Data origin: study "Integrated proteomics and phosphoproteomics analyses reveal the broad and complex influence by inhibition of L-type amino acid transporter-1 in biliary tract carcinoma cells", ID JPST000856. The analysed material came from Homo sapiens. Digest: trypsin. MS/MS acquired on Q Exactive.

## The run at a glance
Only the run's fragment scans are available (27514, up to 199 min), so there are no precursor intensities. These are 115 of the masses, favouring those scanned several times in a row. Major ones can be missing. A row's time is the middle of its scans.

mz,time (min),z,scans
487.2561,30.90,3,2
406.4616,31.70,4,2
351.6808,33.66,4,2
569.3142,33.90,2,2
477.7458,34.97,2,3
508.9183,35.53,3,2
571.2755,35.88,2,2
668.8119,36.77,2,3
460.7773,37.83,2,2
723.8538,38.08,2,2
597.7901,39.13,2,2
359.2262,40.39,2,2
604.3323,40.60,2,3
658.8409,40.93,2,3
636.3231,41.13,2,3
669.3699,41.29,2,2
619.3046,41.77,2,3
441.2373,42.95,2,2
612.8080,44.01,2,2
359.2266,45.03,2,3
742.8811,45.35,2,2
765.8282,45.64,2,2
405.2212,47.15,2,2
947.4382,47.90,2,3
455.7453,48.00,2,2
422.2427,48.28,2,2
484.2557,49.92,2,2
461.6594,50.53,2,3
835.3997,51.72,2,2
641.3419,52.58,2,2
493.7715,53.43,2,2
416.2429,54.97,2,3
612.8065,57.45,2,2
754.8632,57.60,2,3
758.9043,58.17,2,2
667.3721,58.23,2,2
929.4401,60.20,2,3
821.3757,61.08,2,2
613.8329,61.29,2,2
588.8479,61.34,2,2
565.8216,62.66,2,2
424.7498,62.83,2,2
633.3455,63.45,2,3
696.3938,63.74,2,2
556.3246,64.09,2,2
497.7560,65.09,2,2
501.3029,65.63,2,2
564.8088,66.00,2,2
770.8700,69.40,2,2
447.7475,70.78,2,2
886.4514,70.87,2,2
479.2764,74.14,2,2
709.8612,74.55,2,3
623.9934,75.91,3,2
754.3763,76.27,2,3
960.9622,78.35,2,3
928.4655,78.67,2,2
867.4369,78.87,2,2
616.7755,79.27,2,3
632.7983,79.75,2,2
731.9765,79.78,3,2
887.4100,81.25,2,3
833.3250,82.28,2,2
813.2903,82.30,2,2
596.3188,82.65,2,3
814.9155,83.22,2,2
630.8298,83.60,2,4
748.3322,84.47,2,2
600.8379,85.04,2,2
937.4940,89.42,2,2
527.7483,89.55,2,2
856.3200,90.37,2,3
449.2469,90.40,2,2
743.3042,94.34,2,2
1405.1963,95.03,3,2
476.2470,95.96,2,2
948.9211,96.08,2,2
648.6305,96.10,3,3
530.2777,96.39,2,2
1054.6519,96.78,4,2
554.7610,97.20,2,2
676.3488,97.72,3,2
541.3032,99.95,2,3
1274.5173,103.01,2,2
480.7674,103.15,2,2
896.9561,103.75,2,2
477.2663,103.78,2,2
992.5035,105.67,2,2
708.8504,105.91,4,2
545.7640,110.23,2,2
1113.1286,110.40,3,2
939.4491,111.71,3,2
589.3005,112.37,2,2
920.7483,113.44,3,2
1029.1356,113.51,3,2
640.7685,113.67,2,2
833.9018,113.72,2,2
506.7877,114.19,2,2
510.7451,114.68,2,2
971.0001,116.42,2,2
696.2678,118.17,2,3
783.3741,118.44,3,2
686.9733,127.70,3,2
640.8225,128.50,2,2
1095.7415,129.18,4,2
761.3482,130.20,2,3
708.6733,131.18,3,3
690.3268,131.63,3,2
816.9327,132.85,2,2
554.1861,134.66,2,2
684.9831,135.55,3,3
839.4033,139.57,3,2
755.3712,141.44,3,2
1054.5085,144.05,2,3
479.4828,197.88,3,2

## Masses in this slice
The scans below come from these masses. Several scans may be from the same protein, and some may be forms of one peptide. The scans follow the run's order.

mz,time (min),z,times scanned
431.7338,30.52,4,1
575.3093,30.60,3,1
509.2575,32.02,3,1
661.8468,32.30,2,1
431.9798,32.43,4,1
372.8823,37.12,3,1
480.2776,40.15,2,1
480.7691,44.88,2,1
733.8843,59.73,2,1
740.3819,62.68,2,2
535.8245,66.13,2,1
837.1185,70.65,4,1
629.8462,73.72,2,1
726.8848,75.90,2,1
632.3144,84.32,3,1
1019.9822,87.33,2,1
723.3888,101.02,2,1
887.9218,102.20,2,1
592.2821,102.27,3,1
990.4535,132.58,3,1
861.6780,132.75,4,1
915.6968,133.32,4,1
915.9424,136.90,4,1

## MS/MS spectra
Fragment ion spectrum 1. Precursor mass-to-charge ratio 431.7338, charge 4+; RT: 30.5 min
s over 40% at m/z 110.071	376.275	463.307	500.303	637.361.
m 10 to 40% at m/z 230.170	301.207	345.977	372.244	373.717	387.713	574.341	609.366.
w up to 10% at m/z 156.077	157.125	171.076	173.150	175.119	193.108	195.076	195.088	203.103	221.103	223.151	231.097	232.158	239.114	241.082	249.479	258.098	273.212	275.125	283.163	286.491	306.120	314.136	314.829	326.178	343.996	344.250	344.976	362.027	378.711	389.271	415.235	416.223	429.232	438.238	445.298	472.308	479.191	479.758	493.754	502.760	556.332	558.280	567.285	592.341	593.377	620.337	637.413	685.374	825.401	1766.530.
Marked peaks:
ion	m/z
y1	376.275
y2	463.307
y2++	232.158
b1	301.207
b2	372.244
b3	500.303
b4	637.361
b5++	387.713
b6++	438.238
b7++	502.760
b8++	567.285
y2-H2O	445.298
y2-H2O++	223.151
y3-NH3	574.341
y5-H2O++	416.223
b4-NH3	620.337
b5-H2O++	378.711
b6-H2O++	429.232
b7-H2O++	493.754
b8-H2O++	558.280
a1	273.212
a2	344.250
a3	472.308
a4	609.366
TE-CO internal	203.103
HT-H2O internal	221.103
TE internal	231.097
HT internal	239.114
HH internal	275.125
immonium H	110.071
tag ion	230.170
Putative peptide: [TMT6plex]-AAQHHTEEQSK[TMT6plex] [99%]
Source protein: RNA-binding protein 28 (RBM28, Q9NW13)

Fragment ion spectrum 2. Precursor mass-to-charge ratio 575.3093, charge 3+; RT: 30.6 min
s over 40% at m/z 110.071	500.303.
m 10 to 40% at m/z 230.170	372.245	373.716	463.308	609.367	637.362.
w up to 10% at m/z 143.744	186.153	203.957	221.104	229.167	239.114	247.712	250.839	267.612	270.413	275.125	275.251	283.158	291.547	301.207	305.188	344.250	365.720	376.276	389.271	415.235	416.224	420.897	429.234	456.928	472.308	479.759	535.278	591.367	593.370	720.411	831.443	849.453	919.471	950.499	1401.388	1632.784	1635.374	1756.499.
Same neutral mass as scan 1, in a different charge state and at about the same time. Recurring here: that scan's b1, b2, b3, b4, y1 and y2.
Marked peaks:
ion	m/z
y1	376.276
y2	463.308
y3	591.367
y4	720.411
y5	849.453
y6	950.499
b1	301.207
b2	372.245
b3	500.303
b4	637.362
y5-H2O	831.443
y5-H2O++	416.224
y7-H2O++	535.278
b6-H2O++	429.234
a2	344.250
a3	472.308
a4	609.367
HT-H2O internal	221.104
HT internal	239.114
HH internal	275.125
immonium H	110.071
tag ion	230.170
Putative peptide: [TMT6plex]-AAQHHTEEQSK[TMT6plex] [99%]
Source protein: RNA-binding protein 28 (RBM28, Q9NW13)

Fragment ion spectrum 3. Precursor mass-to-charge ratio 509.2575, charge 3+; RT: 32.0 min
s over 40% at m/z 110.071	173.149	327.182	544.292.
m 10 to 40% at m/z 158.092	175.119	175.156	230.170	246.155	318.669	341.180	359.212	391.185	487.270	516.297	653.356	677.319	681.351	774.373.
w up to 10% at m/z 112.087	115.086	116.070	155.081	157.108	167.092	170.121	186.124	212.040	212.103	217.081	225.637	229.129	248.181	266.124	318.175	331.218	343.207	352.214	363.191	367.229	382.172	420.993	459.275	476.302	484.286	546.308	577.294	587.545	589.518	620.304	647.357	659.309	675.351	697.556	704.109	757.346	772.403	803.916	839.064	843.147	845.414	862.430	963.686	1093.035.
Marked peaks:
ion	m/z
y1	175.119
y2	246.155
y6	620.304
y7	677.319
y8	774.373
y9	845.414
b1	359.212
b2	487.270
b3	544.292
b4	681.351
b4++	341.180
y1-H2O	157.108
y1-NH3	158.092
y2-NH3	229.129
y7-H2O	659.309
y8-NH3	757.346
a1	331.218
a2	459.275
a3	516.297
a4	653.356
PG internal	155.081
PGG internal	212.103
SQ[Deamidated] internal	217.081
GHA internal	266.124
immonium H	110.071
immonium R-NH3	112.087
tag ion	230.170
Putative peptide: [TMT6plex]-EQGHAPGGTSQ[Deamidated]AR [98%]
Source protein: Insulin-like growth factor 2 mRNA-binding protein 2 (IGF2BP2, Q9Y6M1)

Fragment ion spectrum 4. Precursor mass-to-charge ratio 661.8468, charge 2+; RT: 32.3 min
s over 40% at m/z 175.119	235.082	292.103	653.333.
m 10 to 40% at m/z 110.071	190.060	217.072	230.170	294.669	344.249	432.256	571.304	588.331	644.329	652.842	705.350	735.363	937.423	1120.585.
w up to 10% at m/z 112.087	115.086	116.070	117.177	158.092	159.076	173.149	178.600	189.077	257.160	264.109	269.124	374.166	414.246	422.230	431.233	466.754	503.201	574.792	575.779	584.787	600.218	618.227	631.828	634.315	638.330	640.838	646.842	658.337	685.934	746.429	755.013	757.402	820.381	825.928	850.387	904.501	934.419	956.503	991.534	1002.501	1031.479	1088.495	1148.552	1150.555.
Marked peaks:
ion	m/z
y1	175.119
y7	735.363
y8	850.387
y9	937.423
b3	588.331
b6++	431.233
b7++	466.754
b9++	574.792
y1-NH3	158.092
y3-NH3	374.166
b3-NH3	571.304
b4-NH3	658.337
b5-NH3	757.402
b6-H2O++	422.230
b8-NH3	1002.501
precursor-H2O++	652.842
precursor-NH3++	653.333
immonium R-NH3	112.087
tag ion	230.170
Putative peptide: [TMT6plex]-RSDSVSASER [99%]
Source protein: 17S U2 SnRNP complex component HTATSF1 (HTATSF1, O43719)

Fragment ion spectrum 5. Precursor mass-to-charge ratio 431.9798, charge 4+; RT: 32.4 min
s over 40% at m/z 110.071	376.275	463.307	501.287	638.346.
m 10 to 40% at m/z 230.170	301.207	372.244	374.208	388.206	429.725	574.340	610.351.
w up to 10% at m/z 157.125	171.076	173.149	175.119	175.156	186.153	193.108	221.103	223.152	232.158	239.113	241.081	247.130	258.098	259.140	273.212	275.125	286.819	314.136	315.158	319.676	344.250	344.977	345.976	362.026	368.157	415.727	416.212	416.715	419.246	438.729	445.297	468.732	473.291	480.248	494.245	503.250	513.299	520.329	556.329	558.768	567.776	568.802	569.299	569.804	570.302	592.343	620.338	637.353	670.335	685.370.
Compared with scan 1, this peptide measures about 0.98 Da heavier. The peaks in common include scan 1's b1, b2, y1, y2 and y2++. Shifted by that mass, divided by the ion's charge: that scan's b3 to 501.287, b4 to 638.346, b5++ to 388.206, b6++ to 438.729, b7++ to 503.250.
Marked peaks:
ion	m/z
y1	376.275
y2	463.307
y2++	232.158
b1	301.207
b2	372.244
b3	501.287
b4	638.346
b4++	319.676
b5++	388.206
b5+++	259.140
b6++	438.729
b7++	503.250
b8++	567.776
y2-H2O	445.297
y2-H2O++	223.152
y3-NH3	574.340
y5-NH3++	416.715
b4-H2O	620.338
b6-H2O++	429.725
b7-H2O++	494.245
b8-H2O++	558.768
a1	273.212
a2	344.250
a3	473.291
a4	610.351
HT-H2O internal	221.103
HT internal	239.113
HH-CO internal	247.130
HH internal	275.125
HTE internal	368.157
immonium H	110.071
tag ion	230.170
Putative peptide: [TMT6plex]-AAQ[Deamidated]HHTEEQSK[TMT6plex] [99%]
Source protein: RNA-binding protein 28 (RBM28, Q9NW13)

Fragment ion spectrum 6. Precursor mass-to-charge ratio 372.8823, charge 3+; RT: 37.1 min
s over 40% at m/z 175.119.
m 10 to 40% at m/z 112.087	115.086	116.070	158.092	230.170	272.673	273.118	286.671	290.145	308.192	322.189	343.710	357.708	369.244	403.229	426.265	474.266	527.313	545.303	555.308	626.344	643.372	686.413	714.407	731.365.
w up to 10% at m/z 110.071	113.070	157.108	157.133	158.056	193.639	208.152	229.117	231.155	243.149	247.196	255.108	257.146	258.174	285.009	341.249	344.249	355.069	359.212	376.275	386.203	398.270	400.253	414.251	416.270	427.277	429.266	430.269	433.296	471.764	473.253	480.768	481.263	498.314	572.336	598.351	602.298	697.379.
Marked peaks:
ion	m/z
y1	175.119
y2	290.145
y3	403.229
y4	474.266
y5	545.303
y7	731.365
b1++	193.639
b3	572.336
b3++	286.671
b4	643.372
b4++	322.189
b5	714.407
b5++	357.708
b6++	414.251
b7++	471.764
y1-H2O	157.108
y1-NH3	158.092
y2-NH3	273.118
y3-NH3	386.203
b2-NH3	426.265
b3-NH3	555.308
b4-NH3	626.344
b5-NH3	697.379
a5	686.413
LD internal	229.117
immonium R-NH3	112.087
tag ion	230.170
Putative peptide: [TMT6plex]-RGQ[Deamidated]AALDR [95%]
Source protein: Large ribosomal subunit protein uL13 (RPL13A, P40429)

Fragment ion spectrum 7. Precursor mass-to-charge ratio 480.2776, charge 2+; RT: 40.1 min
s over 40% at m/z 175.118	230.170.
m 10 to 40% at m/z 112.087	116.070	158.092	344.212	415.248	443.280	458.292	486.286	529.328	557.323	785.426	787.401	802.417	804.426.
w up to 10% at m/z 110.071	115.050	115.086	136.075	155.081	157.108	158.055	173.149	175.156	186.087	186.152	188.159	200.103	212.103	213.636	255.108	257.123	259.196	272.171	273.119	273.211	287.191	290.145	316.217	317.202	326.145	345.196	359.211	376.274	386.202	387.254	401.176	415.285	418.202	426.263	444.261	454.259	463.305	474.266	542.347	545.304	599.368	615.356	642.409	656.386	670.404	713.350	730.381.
Relative to scan 6, the neutral mass is about 157.08 Da lighter. Shared peaks include that scan's y1, y2, y4 and y5. Moved by the same mass: that scan's b3 to 415.248 (b2 here), b4 to 486.286 (b3 here), b5 to 557.323 (b4 here).
Marked peaks:
ion	m/z
y1	175.118
y2	290.145
y4	474.266
y5	545.304
b1	287.191
b2	415.248
b3	486.286
b4	557.323
b5	670.404
b6	785.426
y1-H2O	157.108
y1-NH3	158.092
y2-NH3	273.119
y3-NH3	386.202
a1	259.196
a2	387.254
a3	458.292
a4	529.328
a5	642.409
QA internal	200.103
immonium R-NH3	112.087
tag ion	230.170
Putative peptide: [TMT6plex]-GQAALDR [99%]
Source protein: Large ribosomal subunit protein uL13 (RPL13A, P40429)

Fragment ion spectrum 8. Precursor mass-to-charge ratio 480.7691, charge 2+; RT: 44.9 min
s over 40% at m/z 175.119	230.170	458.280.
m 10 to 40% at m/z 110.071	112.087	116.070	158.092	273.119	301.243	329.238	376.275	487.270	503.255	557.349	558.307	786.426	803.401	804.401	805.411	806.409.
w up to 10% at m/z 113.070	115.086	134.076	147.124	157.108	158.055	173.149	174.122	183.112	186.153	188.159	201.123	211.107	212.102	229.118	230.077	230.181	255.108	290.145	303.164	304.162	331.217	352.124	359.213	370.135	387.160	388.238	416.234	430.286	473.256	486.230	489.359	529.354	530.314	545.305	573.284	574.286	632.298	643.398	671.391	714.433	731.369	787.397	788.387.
Relative to scan 7, the neutral mass is about 0.98 Da heavier. The peaks in common include scan 7's y1, y2 and y5. Shifted by that mass: that scan's b2 to 416.234, b3 to 487.270, b4 to 558.307, b5 to 671.391, b6 to 786.426.
Marked peaks:
ion	m/z
y1	175.119
y2	290.145
y5	545.305
b2	416.234
b3	487.270
b4	558.307
b5	671.391
b6	786.426
y1-H2O	157.108
y1-NH3	158.092
y2-NH3	273.119
a2	388.238
a4	530.314
a5	643.398
immonium R-NH3	112.087
tag ion	230.170
Putative peptide: [TMT6plex]-GQ[Deamidated]AALDR [95%]
Source protein: Large ribosomal subunit protein uL13 (RPL13A, P40429)

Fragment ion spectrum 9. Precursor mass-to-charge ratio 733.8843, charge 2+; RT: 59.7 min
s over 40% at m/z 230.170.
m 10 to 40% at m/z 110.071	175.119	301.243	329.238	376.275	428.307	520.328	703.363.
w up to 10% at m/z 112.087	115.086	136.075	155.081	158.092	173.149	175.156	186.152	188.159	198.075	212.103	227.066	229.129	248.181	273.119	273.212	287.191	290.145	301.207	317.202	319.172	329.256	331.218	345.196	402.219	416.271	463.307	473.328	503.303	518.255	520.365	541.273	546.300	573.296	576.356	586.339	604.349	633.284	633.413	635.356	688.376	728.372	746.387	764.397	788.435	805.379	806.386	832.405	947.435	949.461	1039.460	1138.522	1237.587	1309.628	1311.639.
Marked peaks:
ion	m/z
y1	376.275
y2	463.307
y3	520.328
y4	635.356
y5	764.397
y7	1039.460
y8	1138.522
b1	329.238
b2	428.307
b4	703.363
b5	832.405
b6	947.435
y3-NH3	503.303
y5-H2O	746.387
a1	301.243
tag ion	230.170
Putative peptide: [TMT6plex]-VVC[Carbamidomethyl]DEN[Deamidated]GSK[TMT6plex] [99%]
Source protein: Polyadenylate-binding protein 1 (PABPC1, P11940) (or a close relative)

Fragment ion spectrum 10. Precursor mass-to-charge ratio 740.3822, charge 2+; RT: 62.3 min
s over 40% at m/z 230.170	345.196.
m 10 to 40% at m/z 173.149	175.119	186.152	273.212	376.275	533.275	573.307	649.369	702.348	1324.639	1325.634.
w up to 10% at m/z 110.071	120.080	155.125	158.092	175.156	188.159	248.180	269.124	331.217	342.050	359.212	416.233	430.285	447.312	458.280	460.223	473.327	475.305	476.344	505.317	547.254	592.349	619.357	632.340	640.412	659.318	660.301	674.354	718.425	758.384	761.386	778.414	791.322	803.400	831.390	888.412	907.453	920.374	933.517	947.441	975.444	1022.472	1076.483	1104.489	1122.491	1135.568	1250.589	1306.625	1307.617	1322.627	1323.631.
Marked peaks:
ion	m/z
y1	376.275
y2	505.317
y3	592.349
y4	649.369
y5	778.414
y6	907.453
y7	1022.472
y8	1135.568
b1	345.196
b2	458.280
b3	573.307
b4	702.348
b5	831.390
b6	888.412
b7	975.444
b8	1104.489
y4-NH3	632.340
y5-NH3	761.386
a2	430.285
a4	674.354
a5	803.400
tag ion	230.170
Putative peptide: [TMT6plex]-DLDEEGSEK[TMT6plex] [99%]
Source protein: 17S U2 SnRNP complex component HTATSF1 (HTATSF1, O43719)

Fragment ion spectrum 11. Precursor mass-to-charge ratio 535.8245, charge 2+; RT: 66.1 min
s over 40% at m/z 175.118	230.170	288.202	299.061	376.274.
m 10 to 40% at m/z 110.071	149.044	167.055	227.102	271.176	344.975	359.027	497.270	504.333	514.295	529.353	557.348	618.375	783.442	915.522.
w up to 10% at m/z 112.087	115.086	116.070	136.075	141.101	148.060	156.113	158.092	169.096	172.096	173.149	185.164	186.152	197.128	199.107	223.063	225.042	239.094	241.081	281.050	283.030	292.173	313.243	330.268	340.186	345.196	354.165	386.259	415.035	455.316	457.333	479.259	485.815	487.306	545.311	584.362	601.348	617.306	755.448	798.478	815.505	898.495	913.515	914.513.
Marked peaks: no ion series assigned
Putative peptide: unknown

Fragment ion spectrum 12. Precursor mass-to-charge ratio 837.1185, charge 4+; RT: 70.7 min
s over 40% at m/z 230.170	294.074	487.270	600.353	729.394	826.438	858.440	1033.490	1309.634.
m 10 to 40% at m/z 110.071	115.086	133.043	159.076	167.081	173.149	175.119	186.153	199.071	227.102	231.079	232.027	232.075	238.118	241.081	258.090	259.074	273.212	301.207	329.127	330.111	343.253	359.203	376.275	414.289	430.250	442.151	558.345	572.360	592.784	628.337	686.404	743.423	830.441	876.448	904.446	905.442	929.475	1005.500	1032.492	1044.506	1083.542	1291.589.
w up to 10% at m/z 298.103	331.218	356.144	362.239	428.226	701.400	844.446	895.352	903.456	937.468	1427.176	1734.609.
Marked peaks:
ion	m/z
y1	175.119
y3	359.203
b1	301.207
b2	430.250
b3	487.270
b4	600.353
b5	729.394
b6	858.440
b7	929.475
b8	1044.506
y4-H3PO4	428.226
y6-H3PO4	628.337
y8-H3PO4	826.438
y10-H3PO4	1083.542
y12-H3PO4	1309.634
a1	273.212
a4	572.360
a5	701.400
a6	830.441
TG internal	159.076
PE internal	227.102
PEE internal	356.144
SGC[Carbamidomethyl]H internal	442.151
immonium H	110.071
immonium C(cam)	133.043
tag ion	230.170
Putative peptide: [TMT6plex]-AEGLEEADTGASGC[Carbamidomethyl]HSHPEEQPTSIS[Phospho]PSR [95%]
Source protein: Melanophilin (MLPH, Q9BV36)

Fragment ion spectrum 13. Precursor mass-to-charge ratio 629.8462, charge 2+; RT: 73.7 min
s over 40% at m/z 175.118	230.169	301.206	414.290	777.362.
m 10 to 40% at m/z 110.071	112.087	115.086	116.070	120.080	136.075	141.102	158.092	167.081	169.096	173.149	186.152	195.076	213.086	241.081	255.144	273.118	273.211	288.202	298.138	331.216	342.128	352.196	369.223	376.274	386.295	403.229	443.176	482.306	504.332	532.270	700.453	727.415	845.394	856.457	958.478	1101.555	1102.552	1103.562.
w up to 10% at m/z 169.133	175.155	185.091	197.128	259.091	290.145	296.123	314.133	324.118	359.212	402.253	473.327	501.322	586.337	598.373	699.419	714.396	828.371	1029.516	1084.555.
Marked peaks:
ion	m/z
y1	175.118
y2	290.145
y3	403.229
y4	532.270
y7	845.394
y8	958.478
b1	301.206
b2	414.290
b4	598.373
b5	727.415
b6	856.457
y1-NH3	158.092
y2-NH3	273.118
y7-NH3	828.371
a1	273.211
a2	386.295
a5	699.419
PSE-H2O internal	296.123
PSE internal	314.133
PSEE internal	443.176
immonium R-NH3	112.087
tag ion	230.169
Putative peptide: [TMT6plex]-ALPSEELN[Deamidated]R [99%]
Source protein: Eukaryotic translation initiation factor 4 gamma 1 (EIF4G1, Q04637)

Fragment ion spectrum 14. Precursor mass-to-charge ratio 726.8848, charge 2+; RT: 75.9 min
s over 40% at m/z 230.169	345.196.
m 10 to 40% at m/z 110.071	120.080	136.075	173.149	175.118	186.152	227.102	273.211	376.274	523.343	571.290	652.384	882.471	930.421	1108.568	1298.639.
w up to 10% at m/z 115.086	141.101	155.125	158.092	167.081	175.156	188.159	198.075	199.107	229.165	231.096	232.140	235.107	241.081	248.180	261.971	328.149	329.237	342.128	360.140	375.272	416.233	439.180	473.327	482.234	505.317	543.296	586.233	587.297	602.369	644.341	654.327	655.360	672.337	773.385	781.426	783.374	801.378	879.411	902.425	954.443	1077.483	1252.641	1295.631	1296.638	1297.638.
Marked peaks:
ion	m/z
y1	376.274
y2	523.343
y3	652.384
y4	781.426
y5	882.471
y7	1108.568
b1	345.196
b3	571.290
b4	672.337
b5	801.378
b6	930.421
b7	1077.483
b4-H2O	654.327
b5-H2O	783.374
a3	543.296
a4	644.341
a5	773.385
a6	902.425
PQ[Deamidated]T internal	328.149
Q[Deamidated]TE-H2O internal	342.128
Q[Deamidated]TE internal	360.140
PQ[Deamidated]TEE internal	586.233
immonium F	120.080
tag ion	230.169
Putative peptide: [TMT6plex]-DPQ[Deamidated]TEEFK[TMT6plex] [98%]
Source protein: 17S U2 SnRNP complex component HTATSF1 (HTATSF1, O43719)

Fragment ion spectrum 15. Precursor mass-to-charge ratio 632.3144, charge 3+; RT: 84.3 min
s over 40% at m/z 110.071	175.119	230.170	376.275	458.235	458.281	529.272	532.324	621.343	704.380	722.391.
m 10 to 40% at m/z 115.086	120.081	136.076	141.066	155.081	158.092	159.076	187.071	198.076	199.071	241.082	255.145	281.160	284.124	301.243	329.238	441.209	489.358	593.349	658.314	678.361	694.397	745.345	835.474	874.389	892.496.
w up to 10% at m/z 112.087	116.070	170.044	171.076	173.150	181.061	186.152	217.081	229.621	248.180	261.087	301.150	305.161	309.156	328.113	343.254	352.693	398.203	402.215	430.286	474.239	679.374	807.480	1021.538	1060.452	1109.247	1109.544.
Marked peaks:
ion	m/z
y1	175.119
y4	458.235
y4++	229.621
y5	529.272
y6	658.314
y7	745.345
y8	874.389
y10	1060.452
b1	329.238
b2	458.281
b3	621.343
b4	722.391
b5	835.474
b6	892.496
b7	1021.538
y1-NH3	158.092
y4-NH3	441.209
b4-H2O	704.380
a1	301.243
a2	430.286
a3	593.349
a4	694.397
a5	807.480
PG internal	155.081
GE-CO internal	159.076
GE internal	187.071
ES-H2O internal	199.071
ES internal	217.081
PGQ[Deamidated] internal	284.124
immonium R-NH3	112.087
immonium Y	136.076
tag ion	230.170
Putative peptide: [TMT6plex]-VEYTLGEESEAPGQ[Deamidated]R [95%]
Source protein: Eukaryotic translation initiation factor 4 gamma 1 (EIF4G1, Q04637)

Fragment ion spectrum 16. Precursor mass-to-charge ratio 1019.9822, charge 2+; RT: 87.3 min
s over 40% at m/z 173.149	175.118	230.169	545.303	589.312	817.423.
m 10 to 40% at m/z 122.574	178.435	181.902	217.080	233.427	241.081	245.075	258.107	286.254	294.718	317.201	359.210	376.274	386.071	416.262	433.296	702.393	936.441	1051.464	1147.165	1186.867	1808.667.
Marked peaks:
ion	m/z
y1	175.118
y3	416.262
y4	545.303
y7	936.441
y8	1051.464
b1	317.201
b4	589.312
b5	702.393
b6	817.423
DE-CO internal	217.080
DE internal	245.075
EQ internal	258.107
tag ion	230.169
Putative peptide: [TMT6plex]-SGTNLDGNDEFDEQLR [99%]
Source protein: 17S U2 SnRNP complex component HTATSF1 (HTATSF1, O43719)

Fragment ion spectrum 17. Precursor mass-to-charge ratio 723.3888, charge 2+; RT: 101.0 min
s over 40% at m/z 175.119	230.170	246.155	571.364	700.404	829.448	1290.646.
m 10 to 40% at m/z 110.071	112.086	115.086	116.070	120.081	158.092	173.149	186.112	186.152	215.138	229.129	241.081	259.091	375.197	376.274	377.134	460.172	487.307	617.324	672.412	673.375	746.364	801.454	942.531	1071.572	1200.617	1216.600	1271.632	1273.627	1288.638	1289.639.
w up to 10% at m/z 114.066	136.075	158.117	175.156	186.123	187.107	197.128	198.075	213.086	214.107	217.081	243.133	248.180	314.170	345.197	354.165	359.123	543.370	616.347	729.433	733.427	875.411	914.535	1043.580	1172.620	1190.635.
Marked peaks:
ion	m/z
y1	175.119
y2	246.155
y3	375.197
y5	617.324
y6	746.364
y7	875.411
b2	571.364
b3	700.404
b4	829.448
b5	942.531
b6	1071.572
b7	1200.617
y1-NH3	158.092
y2-NH3	229.129
a2	543.370
a3	672.412
a4	801.454
a5	914.535
a6	1043.580
a7	1172.620
EL-CO internal	215.138
EE-H2O internal	241.081
EL internal	243.133
EE internal	259.091
immonium R-NH3	112.086
tag ion	230.170
Putative peptide: [TMT6plex]-LK[Succinyl]EELEEAR [90%]
Source protein: Eukaryotic translation initiation factor 4 gamma 1 (EIF4G1, Q04637)

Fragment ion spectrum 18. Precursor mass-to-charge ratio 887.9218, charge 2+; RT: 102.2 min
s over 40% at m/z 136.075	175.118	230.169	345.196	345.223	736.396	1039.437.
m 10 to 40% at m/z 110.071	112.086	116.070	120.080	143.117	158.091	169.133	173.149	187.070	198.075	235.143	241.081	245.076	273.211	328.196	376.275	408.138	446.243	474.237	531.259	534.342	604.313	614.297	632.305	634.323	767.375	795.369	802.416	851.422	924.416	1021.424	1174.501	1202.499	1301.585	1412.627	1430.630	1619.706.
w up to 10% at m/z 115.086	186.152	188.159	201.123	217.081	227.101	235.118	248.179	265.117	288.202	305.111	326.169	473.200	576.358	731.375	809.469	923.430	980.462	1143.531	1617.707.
Marked peaks:
ion	m/z
y1	175.118
y2	288.202
y3	345.223
y6	736.396
y7	851.422
y8	980.462
y9	1143.531
b1	345.196
b2	474.237
b3	531.259
b4	632.305
b5	795.369
b6	924.416
b7	1039.437
b8	1202.499
y1-NH3	158.091
y3-NH3	328.196
b4-H2O	614.297
b7-H2O	1021.424
a2	446.243
a4	604.313
a5	767.375
a8	1174.501
Q[Deamidated]G internal	187.070
ED-CO internal	217.081
ED internal	245.076
TY internal	265.117
YED internal	408.138
immonium R-NH3	112.086
immonium Y	136.075
tag ion	230.169
Putative peptide: [TMT6plex]-DQ[Deamidated]GTYEDYVEGLR [99%]
Source protein: Myosin light polypeptide 6 (MYL6, P60660)

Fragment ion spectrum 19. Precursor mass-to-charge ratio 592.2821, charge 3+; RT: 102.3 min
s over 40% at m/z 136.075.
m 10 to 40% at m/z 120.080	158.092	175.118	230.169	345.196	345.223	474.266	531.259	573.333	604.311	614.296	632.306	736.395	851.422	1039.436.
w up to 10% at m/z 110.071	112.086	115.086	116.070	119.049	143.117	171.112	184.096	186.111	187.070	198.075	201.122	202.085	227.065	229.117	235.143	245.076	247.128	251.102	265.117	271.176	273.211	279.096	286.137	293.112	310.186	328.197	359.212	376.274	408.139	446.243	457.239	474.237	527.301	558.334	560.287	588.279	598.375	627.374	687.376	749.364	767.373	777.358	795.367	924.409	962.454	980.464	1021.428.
The same neutral mass as scan 18, in a different charge state and at about the same time. The peaks in common include that scan's b5, b6, b7, y1, y3, y6, y7 and y8.
Marked peaks:
ion	m/z
y1	175.118
y3	345.223
y4	474.266
y5	573.333
y6	736.395
y7	851.422
y8	980.464
b1	345.196
b2	474.237
b3	531.259
b4	632.306
b5	795.367
b6	924.409
b7	1039.436
y1-NH3	158.092
y2-NH3	271.176
y3-NH3	328.197
y4-NH3	457.239
y8-H2O	962.454
b4-H2O	614.296
b5-H2O	777.358
b7-H2O	1021.428
a2	446.243
a4	604.311
a5	767.373
GL-CO internal	143.117
GL internal	171.112
Q[Deamidated]G internal	187.070
VE-CO internal	201.122
ED-H2O internal	227.065
VE internal	229.117
ED internal	245.076
DY-CO internal	251.102
TY internal	265.117
DY internal	279.096
VEG internal	286.137
YE internal	293.112
YED internal	408.139
immonium R-NH3	112.086
immonium Y	136.075
tag ion	230.169
Putative peptide: [TMT6plex]-DQ[Deamidated]GTYEDYVEGLR [99%]
Source protein: Myosin light polypeptide 6 (MYL6, P60660)

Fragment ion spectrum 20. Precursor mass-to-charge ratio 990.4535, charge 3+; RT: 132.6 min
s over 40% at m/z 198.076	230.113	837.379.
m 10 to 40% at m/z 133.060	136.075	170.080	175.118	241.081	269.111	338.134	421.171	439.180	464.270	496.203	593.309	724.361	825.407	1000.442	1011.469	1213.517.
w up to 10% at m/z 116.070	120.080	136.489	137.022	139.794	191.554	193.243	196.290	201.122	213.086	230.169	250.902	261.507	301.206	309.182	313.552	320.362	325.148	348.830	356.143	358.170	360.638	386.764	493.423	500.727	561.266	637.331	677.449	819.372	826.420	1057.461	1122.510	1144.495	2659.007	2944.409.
Marked peaks:
ion	m/z
y1	175.118
y5	637.331
y6	724.361
y7	825.407
y9	1011.469
b1	301.206
b2	464.270
b3	593.309
b5	837.379
b6	1000.442
b7	1057.461
b8	1144.495
y10-NH3	1122.510
y10-H2O++	561.266
b5-H2O	819.372
b9-H2O	1213.517
immonium Y	136.075
tag ion	230.169
Putative peptide: [TMT6plex]-AYEEDYGSSLEEDIQADTSGYLER [99%]
Source protein: Annexin A8 (ANXA8, P13928) (or a close relative)

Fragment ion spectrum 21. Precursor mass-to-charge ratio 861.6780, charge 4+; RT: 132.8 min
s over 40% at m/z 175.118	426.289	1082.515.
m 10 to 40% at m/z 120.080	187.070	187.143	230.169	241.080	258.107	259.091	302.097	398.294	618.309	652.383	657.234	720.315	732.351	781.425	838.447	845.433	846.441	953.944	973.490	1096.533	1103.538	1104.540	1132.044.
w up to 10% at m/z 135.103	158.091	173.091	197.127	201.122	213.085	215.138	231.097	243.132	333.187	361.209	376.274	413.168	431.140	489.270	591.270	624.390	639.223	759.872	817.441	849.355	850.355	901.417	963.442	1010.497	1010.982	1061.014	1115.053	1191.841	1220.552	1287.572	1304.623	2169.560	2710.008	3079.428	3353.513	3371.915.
Marked peaks:
ion	m/z
y1	175.118
y12++	759.872
y16++	953.944
y17++	1010.497
y18++	1061.014
y19++	1096.533
y20++	1132.044
b2	426.289
b4	652.383
b5	781.425
b6	838.447
b8	1082.515
y1-NH3	158.091
y10-NH3	1287.572
a2	398.294
a4	624.390
AT internal	173.091
EG internal	187.070
TI-CO internal	187.143
VP internal	197.127
IS internal	201.122
TE-H2O internal	213.085
TI internal	215.138
TE internal	231.097
EE-H2O internal	241.080
EL internal	243.132
EQ internal	258.107
EE internal	259.091
GED internal	302.097
PEEG internal	413.168
EGED internal	431.140
PEEGED internal	657.234
tag ion	230.169
Putative peptide: [TMT6plex]-PVPEEGEDVAATISATETLSEEEQEELRR [90%]
Source protein: Tumor protein D52 (TPD52, P55327)

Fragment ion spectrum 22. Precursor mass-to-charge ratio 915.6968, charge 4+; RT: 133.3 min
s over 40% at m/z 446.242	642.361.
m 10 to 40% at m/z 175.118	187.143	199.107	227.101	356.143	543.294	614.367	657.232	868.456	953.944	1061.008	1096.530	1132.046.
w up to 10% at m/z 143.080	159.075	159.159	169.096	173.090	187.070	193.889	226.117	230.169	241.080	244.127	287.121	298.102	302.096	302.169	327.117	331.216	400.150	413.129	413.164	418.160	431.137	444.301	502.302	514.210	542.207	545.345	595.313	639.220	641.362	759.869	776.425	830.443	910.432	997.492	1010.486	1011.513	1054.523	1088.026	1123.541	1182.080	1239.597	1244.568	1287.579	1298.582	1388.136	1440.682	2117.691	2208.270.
Against scan 21, the neutral mass is about 216.08 Da heavier. Recurring here: scan 21's y1, y12++, y16++, y17++, y18++, y19++ and y20++. Shifted by that mass: that scan's b2 to 642.361 (b4 here), b4 to 868.456 (b6 here), b5 to 997.492 (b7 here), b6 to 1054.523 (b8 here), b8 to 1298.582 (b10 here).
Marked peaks:
ion	m/z
y1	175.118
y3	444.301
y6	830.443
y12++	759.869
y15++	910.432
y16++	953.944
y17++	1010.486
y18++	1061.008
y19++	1096.530
y20++	1132.046
b1	331.216
b2	446.242
b3	543.294
b4	642.361
b6	868.456
b7	997.492
b8	1054.523
b10	1298.582
y10-NH3	1287.579
y19-NH3++	1088.026
y20-NH3++	1123.541
y25-NH3++	1388.136
a4	614.367
AA internal	143.080
SA internal	159.075
AT internal	173.090
EG internal	187.070
PE-CO internal	199.107
AAT-H2O internal	226.117
PE internal	227.101
AAT internal	244.127
GED internal	302.096
TIS internal	302.169
PEE internal	356.143
PEEG internal	413.164
EGED internal	431.137
PEEGE internal	542.207
PEEGED internal	657.232
tag ion	230.169
Putative peptide: [TMT6plex]-TDPVPEEGEDVAATISATETLSEEEQEELRR [99%]
Source protein: Tumor protein D52 (TPD52, P55327)

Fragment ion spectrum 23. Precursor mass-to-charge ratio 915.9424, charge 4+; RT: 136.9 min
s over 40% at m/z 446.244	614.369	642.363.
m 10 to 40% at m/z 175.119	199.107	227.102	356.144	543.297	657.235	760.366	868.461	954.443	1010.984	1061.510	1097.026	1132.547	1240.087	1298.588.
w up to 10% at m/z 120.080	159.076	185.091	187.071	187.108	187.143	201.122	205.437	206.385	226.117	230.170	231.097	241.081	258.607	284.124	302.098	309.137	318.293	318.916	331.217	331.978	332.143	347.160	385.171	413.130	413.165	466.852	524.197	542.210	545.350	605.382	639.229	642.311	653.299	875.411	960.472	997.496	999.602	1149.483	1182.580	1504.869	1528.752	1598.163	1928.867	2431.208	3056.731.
Relative to scan 22, this peptide measures about 0.98 Da heavier. The peaks in common include scan 22's b1, b2, b3, b4, b6, b7, b10 and y1. Shifted by that mass, divided by the ion's charge: that scan's y12++ to 760.366, y16++ to 954.443, y17++ to 1010.984, y18++ to 1061.510, y19++ to 1097.026.
Marked peaks:
ion	m/z
y1	175.119
y7	960.472
y10++	653.299
y12++	760.366
y14++	875.411
y16++	954.443
y17++	1010.984
y18++	1061.510
y19++	1097.026
y20++	1132.547
b1	331.217
b2	446.244
b3	543.297
b4	642.363
b6	868.461
b7	997.496
b10	1298.588
a4	614.369
SA internal	159.076
EG internal	187.071
PE-CO internal	199.107
IS internal	201.122
PE internal	227.102
TE internal	231.097
GED internal	302.098
TET internal	332.143
PEE internal	356.144
PEEG internal	413.165
PEEGE internal	542.210
PEEGED internal	657.235
tag ion	230.170
Putative peptide: [TMT6plex]-TDPVPEEGEDVAATISATETLSEEEQ[Deamidated]EELRR [90%]
Source protein: Tumor protein D52 (TPD52, P55327)

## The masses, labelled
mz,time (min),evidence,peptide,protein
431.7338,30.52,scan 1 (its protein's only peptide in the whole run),[TMT6plex]-AAQHHTEEQSK[TMT6plex],RBM28 (rests on one peptide)
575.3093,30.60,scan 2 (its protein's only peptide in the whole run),[TMT6plex]-AAQHHTEEQSK[TMT6plex],RBM28 (rests on one peptide)
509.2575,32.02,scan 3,[TMT6plex]-EQGHAPGGTSQ[Deamidated]AR,IGF2BP2
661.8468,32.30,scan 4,[TMT6plex]-RSDSVSASER,HTATSF1
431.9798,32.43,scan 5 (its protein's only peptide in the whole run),[TMT6plex]-AAQ[Deamidated]HHTEEQSK[TMT6plex],RBM28 (rests on one peptide)
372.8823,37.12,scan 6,[TMT6plex]-RGQ[Deamidated]AALDR,RPL13A
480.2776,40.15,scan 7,[TMT6plex]-GQAALDR,RPL13A
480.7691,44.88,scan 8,[TMT6plex]-GQ[Deamidated]AALDR,RPL13A
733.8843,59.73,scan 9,[TMT6plex]-VVC[Carbamidomethyl]DEN[Deamidated]GSK[TMT6plex],PABPC1 (or a close relative)
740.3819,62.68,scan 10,[TMT6plex]-DLDEEGSEK[TMT6plex],HTATSF1
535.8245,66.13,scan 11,unknown,-
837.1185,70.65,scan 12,[TMT6plex]-AEGLEEADTGASGC[Carbamidomethyl]HSHPEEQPTSIS[Phospho]PSR,MLPH
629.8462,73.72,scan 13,[TMT6plex]-ALPSEELN[Deamidated]R,EIF4G1
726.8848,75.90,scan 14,[TMT6plex]-DPQ[Deamidated]TEEFK[TMT6plex],HTATSF1
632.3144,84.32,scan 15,[TMT6plex]-VEYTLGEESEAPGQ[Deamidated]R,EIF4G1
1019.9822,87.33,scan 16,[TMT6plex]-SGTNLDGNDEFDEQLR,HTATSF1
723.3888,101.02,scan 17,[TMT6plex]-LK[Succinyl]EELEEAR,EIF4G1
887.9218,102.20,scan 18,[TMT6plex]-DQ[Deamidated]GTYEDYVEGLR,MYL6
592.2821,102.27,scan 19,[TMT6plex]-DQ[Deamidated]GTYEDYVEGLR,MYL6
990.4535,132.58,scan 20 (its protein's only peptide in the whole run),[TMT6plex]-AYEEDYGSSLEEDIQADTSGYLER,ANXA8 (or a close relative) (rests on one peptide)
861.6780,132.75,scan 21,[TMT6plex]-PVPEEGEDVAATISATETLSEEEQEELRR,TPD52
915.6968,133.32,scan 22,[TMT6plex]-TDPVPEEGEDVAATISATETLSEEEQEELRR,TPD52
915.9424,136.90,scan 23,[TMT6plex]-TDPVPEEGEDVAATISATETLSEEEQ[Deamidated]EELRR,TPD52

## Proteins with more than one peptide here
- Scans 4, 10, 14 and 16: 4 peptides of 17S U2 SnRNP complex component HTATSF1 (HTATSF1, O43719). These scans cover residues 2-17, 162-169, 384-393 and 573-581 of its 755 residues.
- Scans 6, 7 and 8: 2 peptides of Large ribosomal subunit protein uL13 (RPL13A, P40429). These scans cover residues 94-101 of its 203 residues.
- Scans 13, 15 and 17: 3 peptides of Eukaryotic translation initiation factor 4 gamma 1 (EIF4G1, Q04637). These scans cover residues 880-888 and 1422-1445 of its 1599 residues.
- Scans 21, 22 and 23: 2 peptides of Tumor protein D52 (TPD52, P55327). These scans cover residues 51-81 of its 224 residues.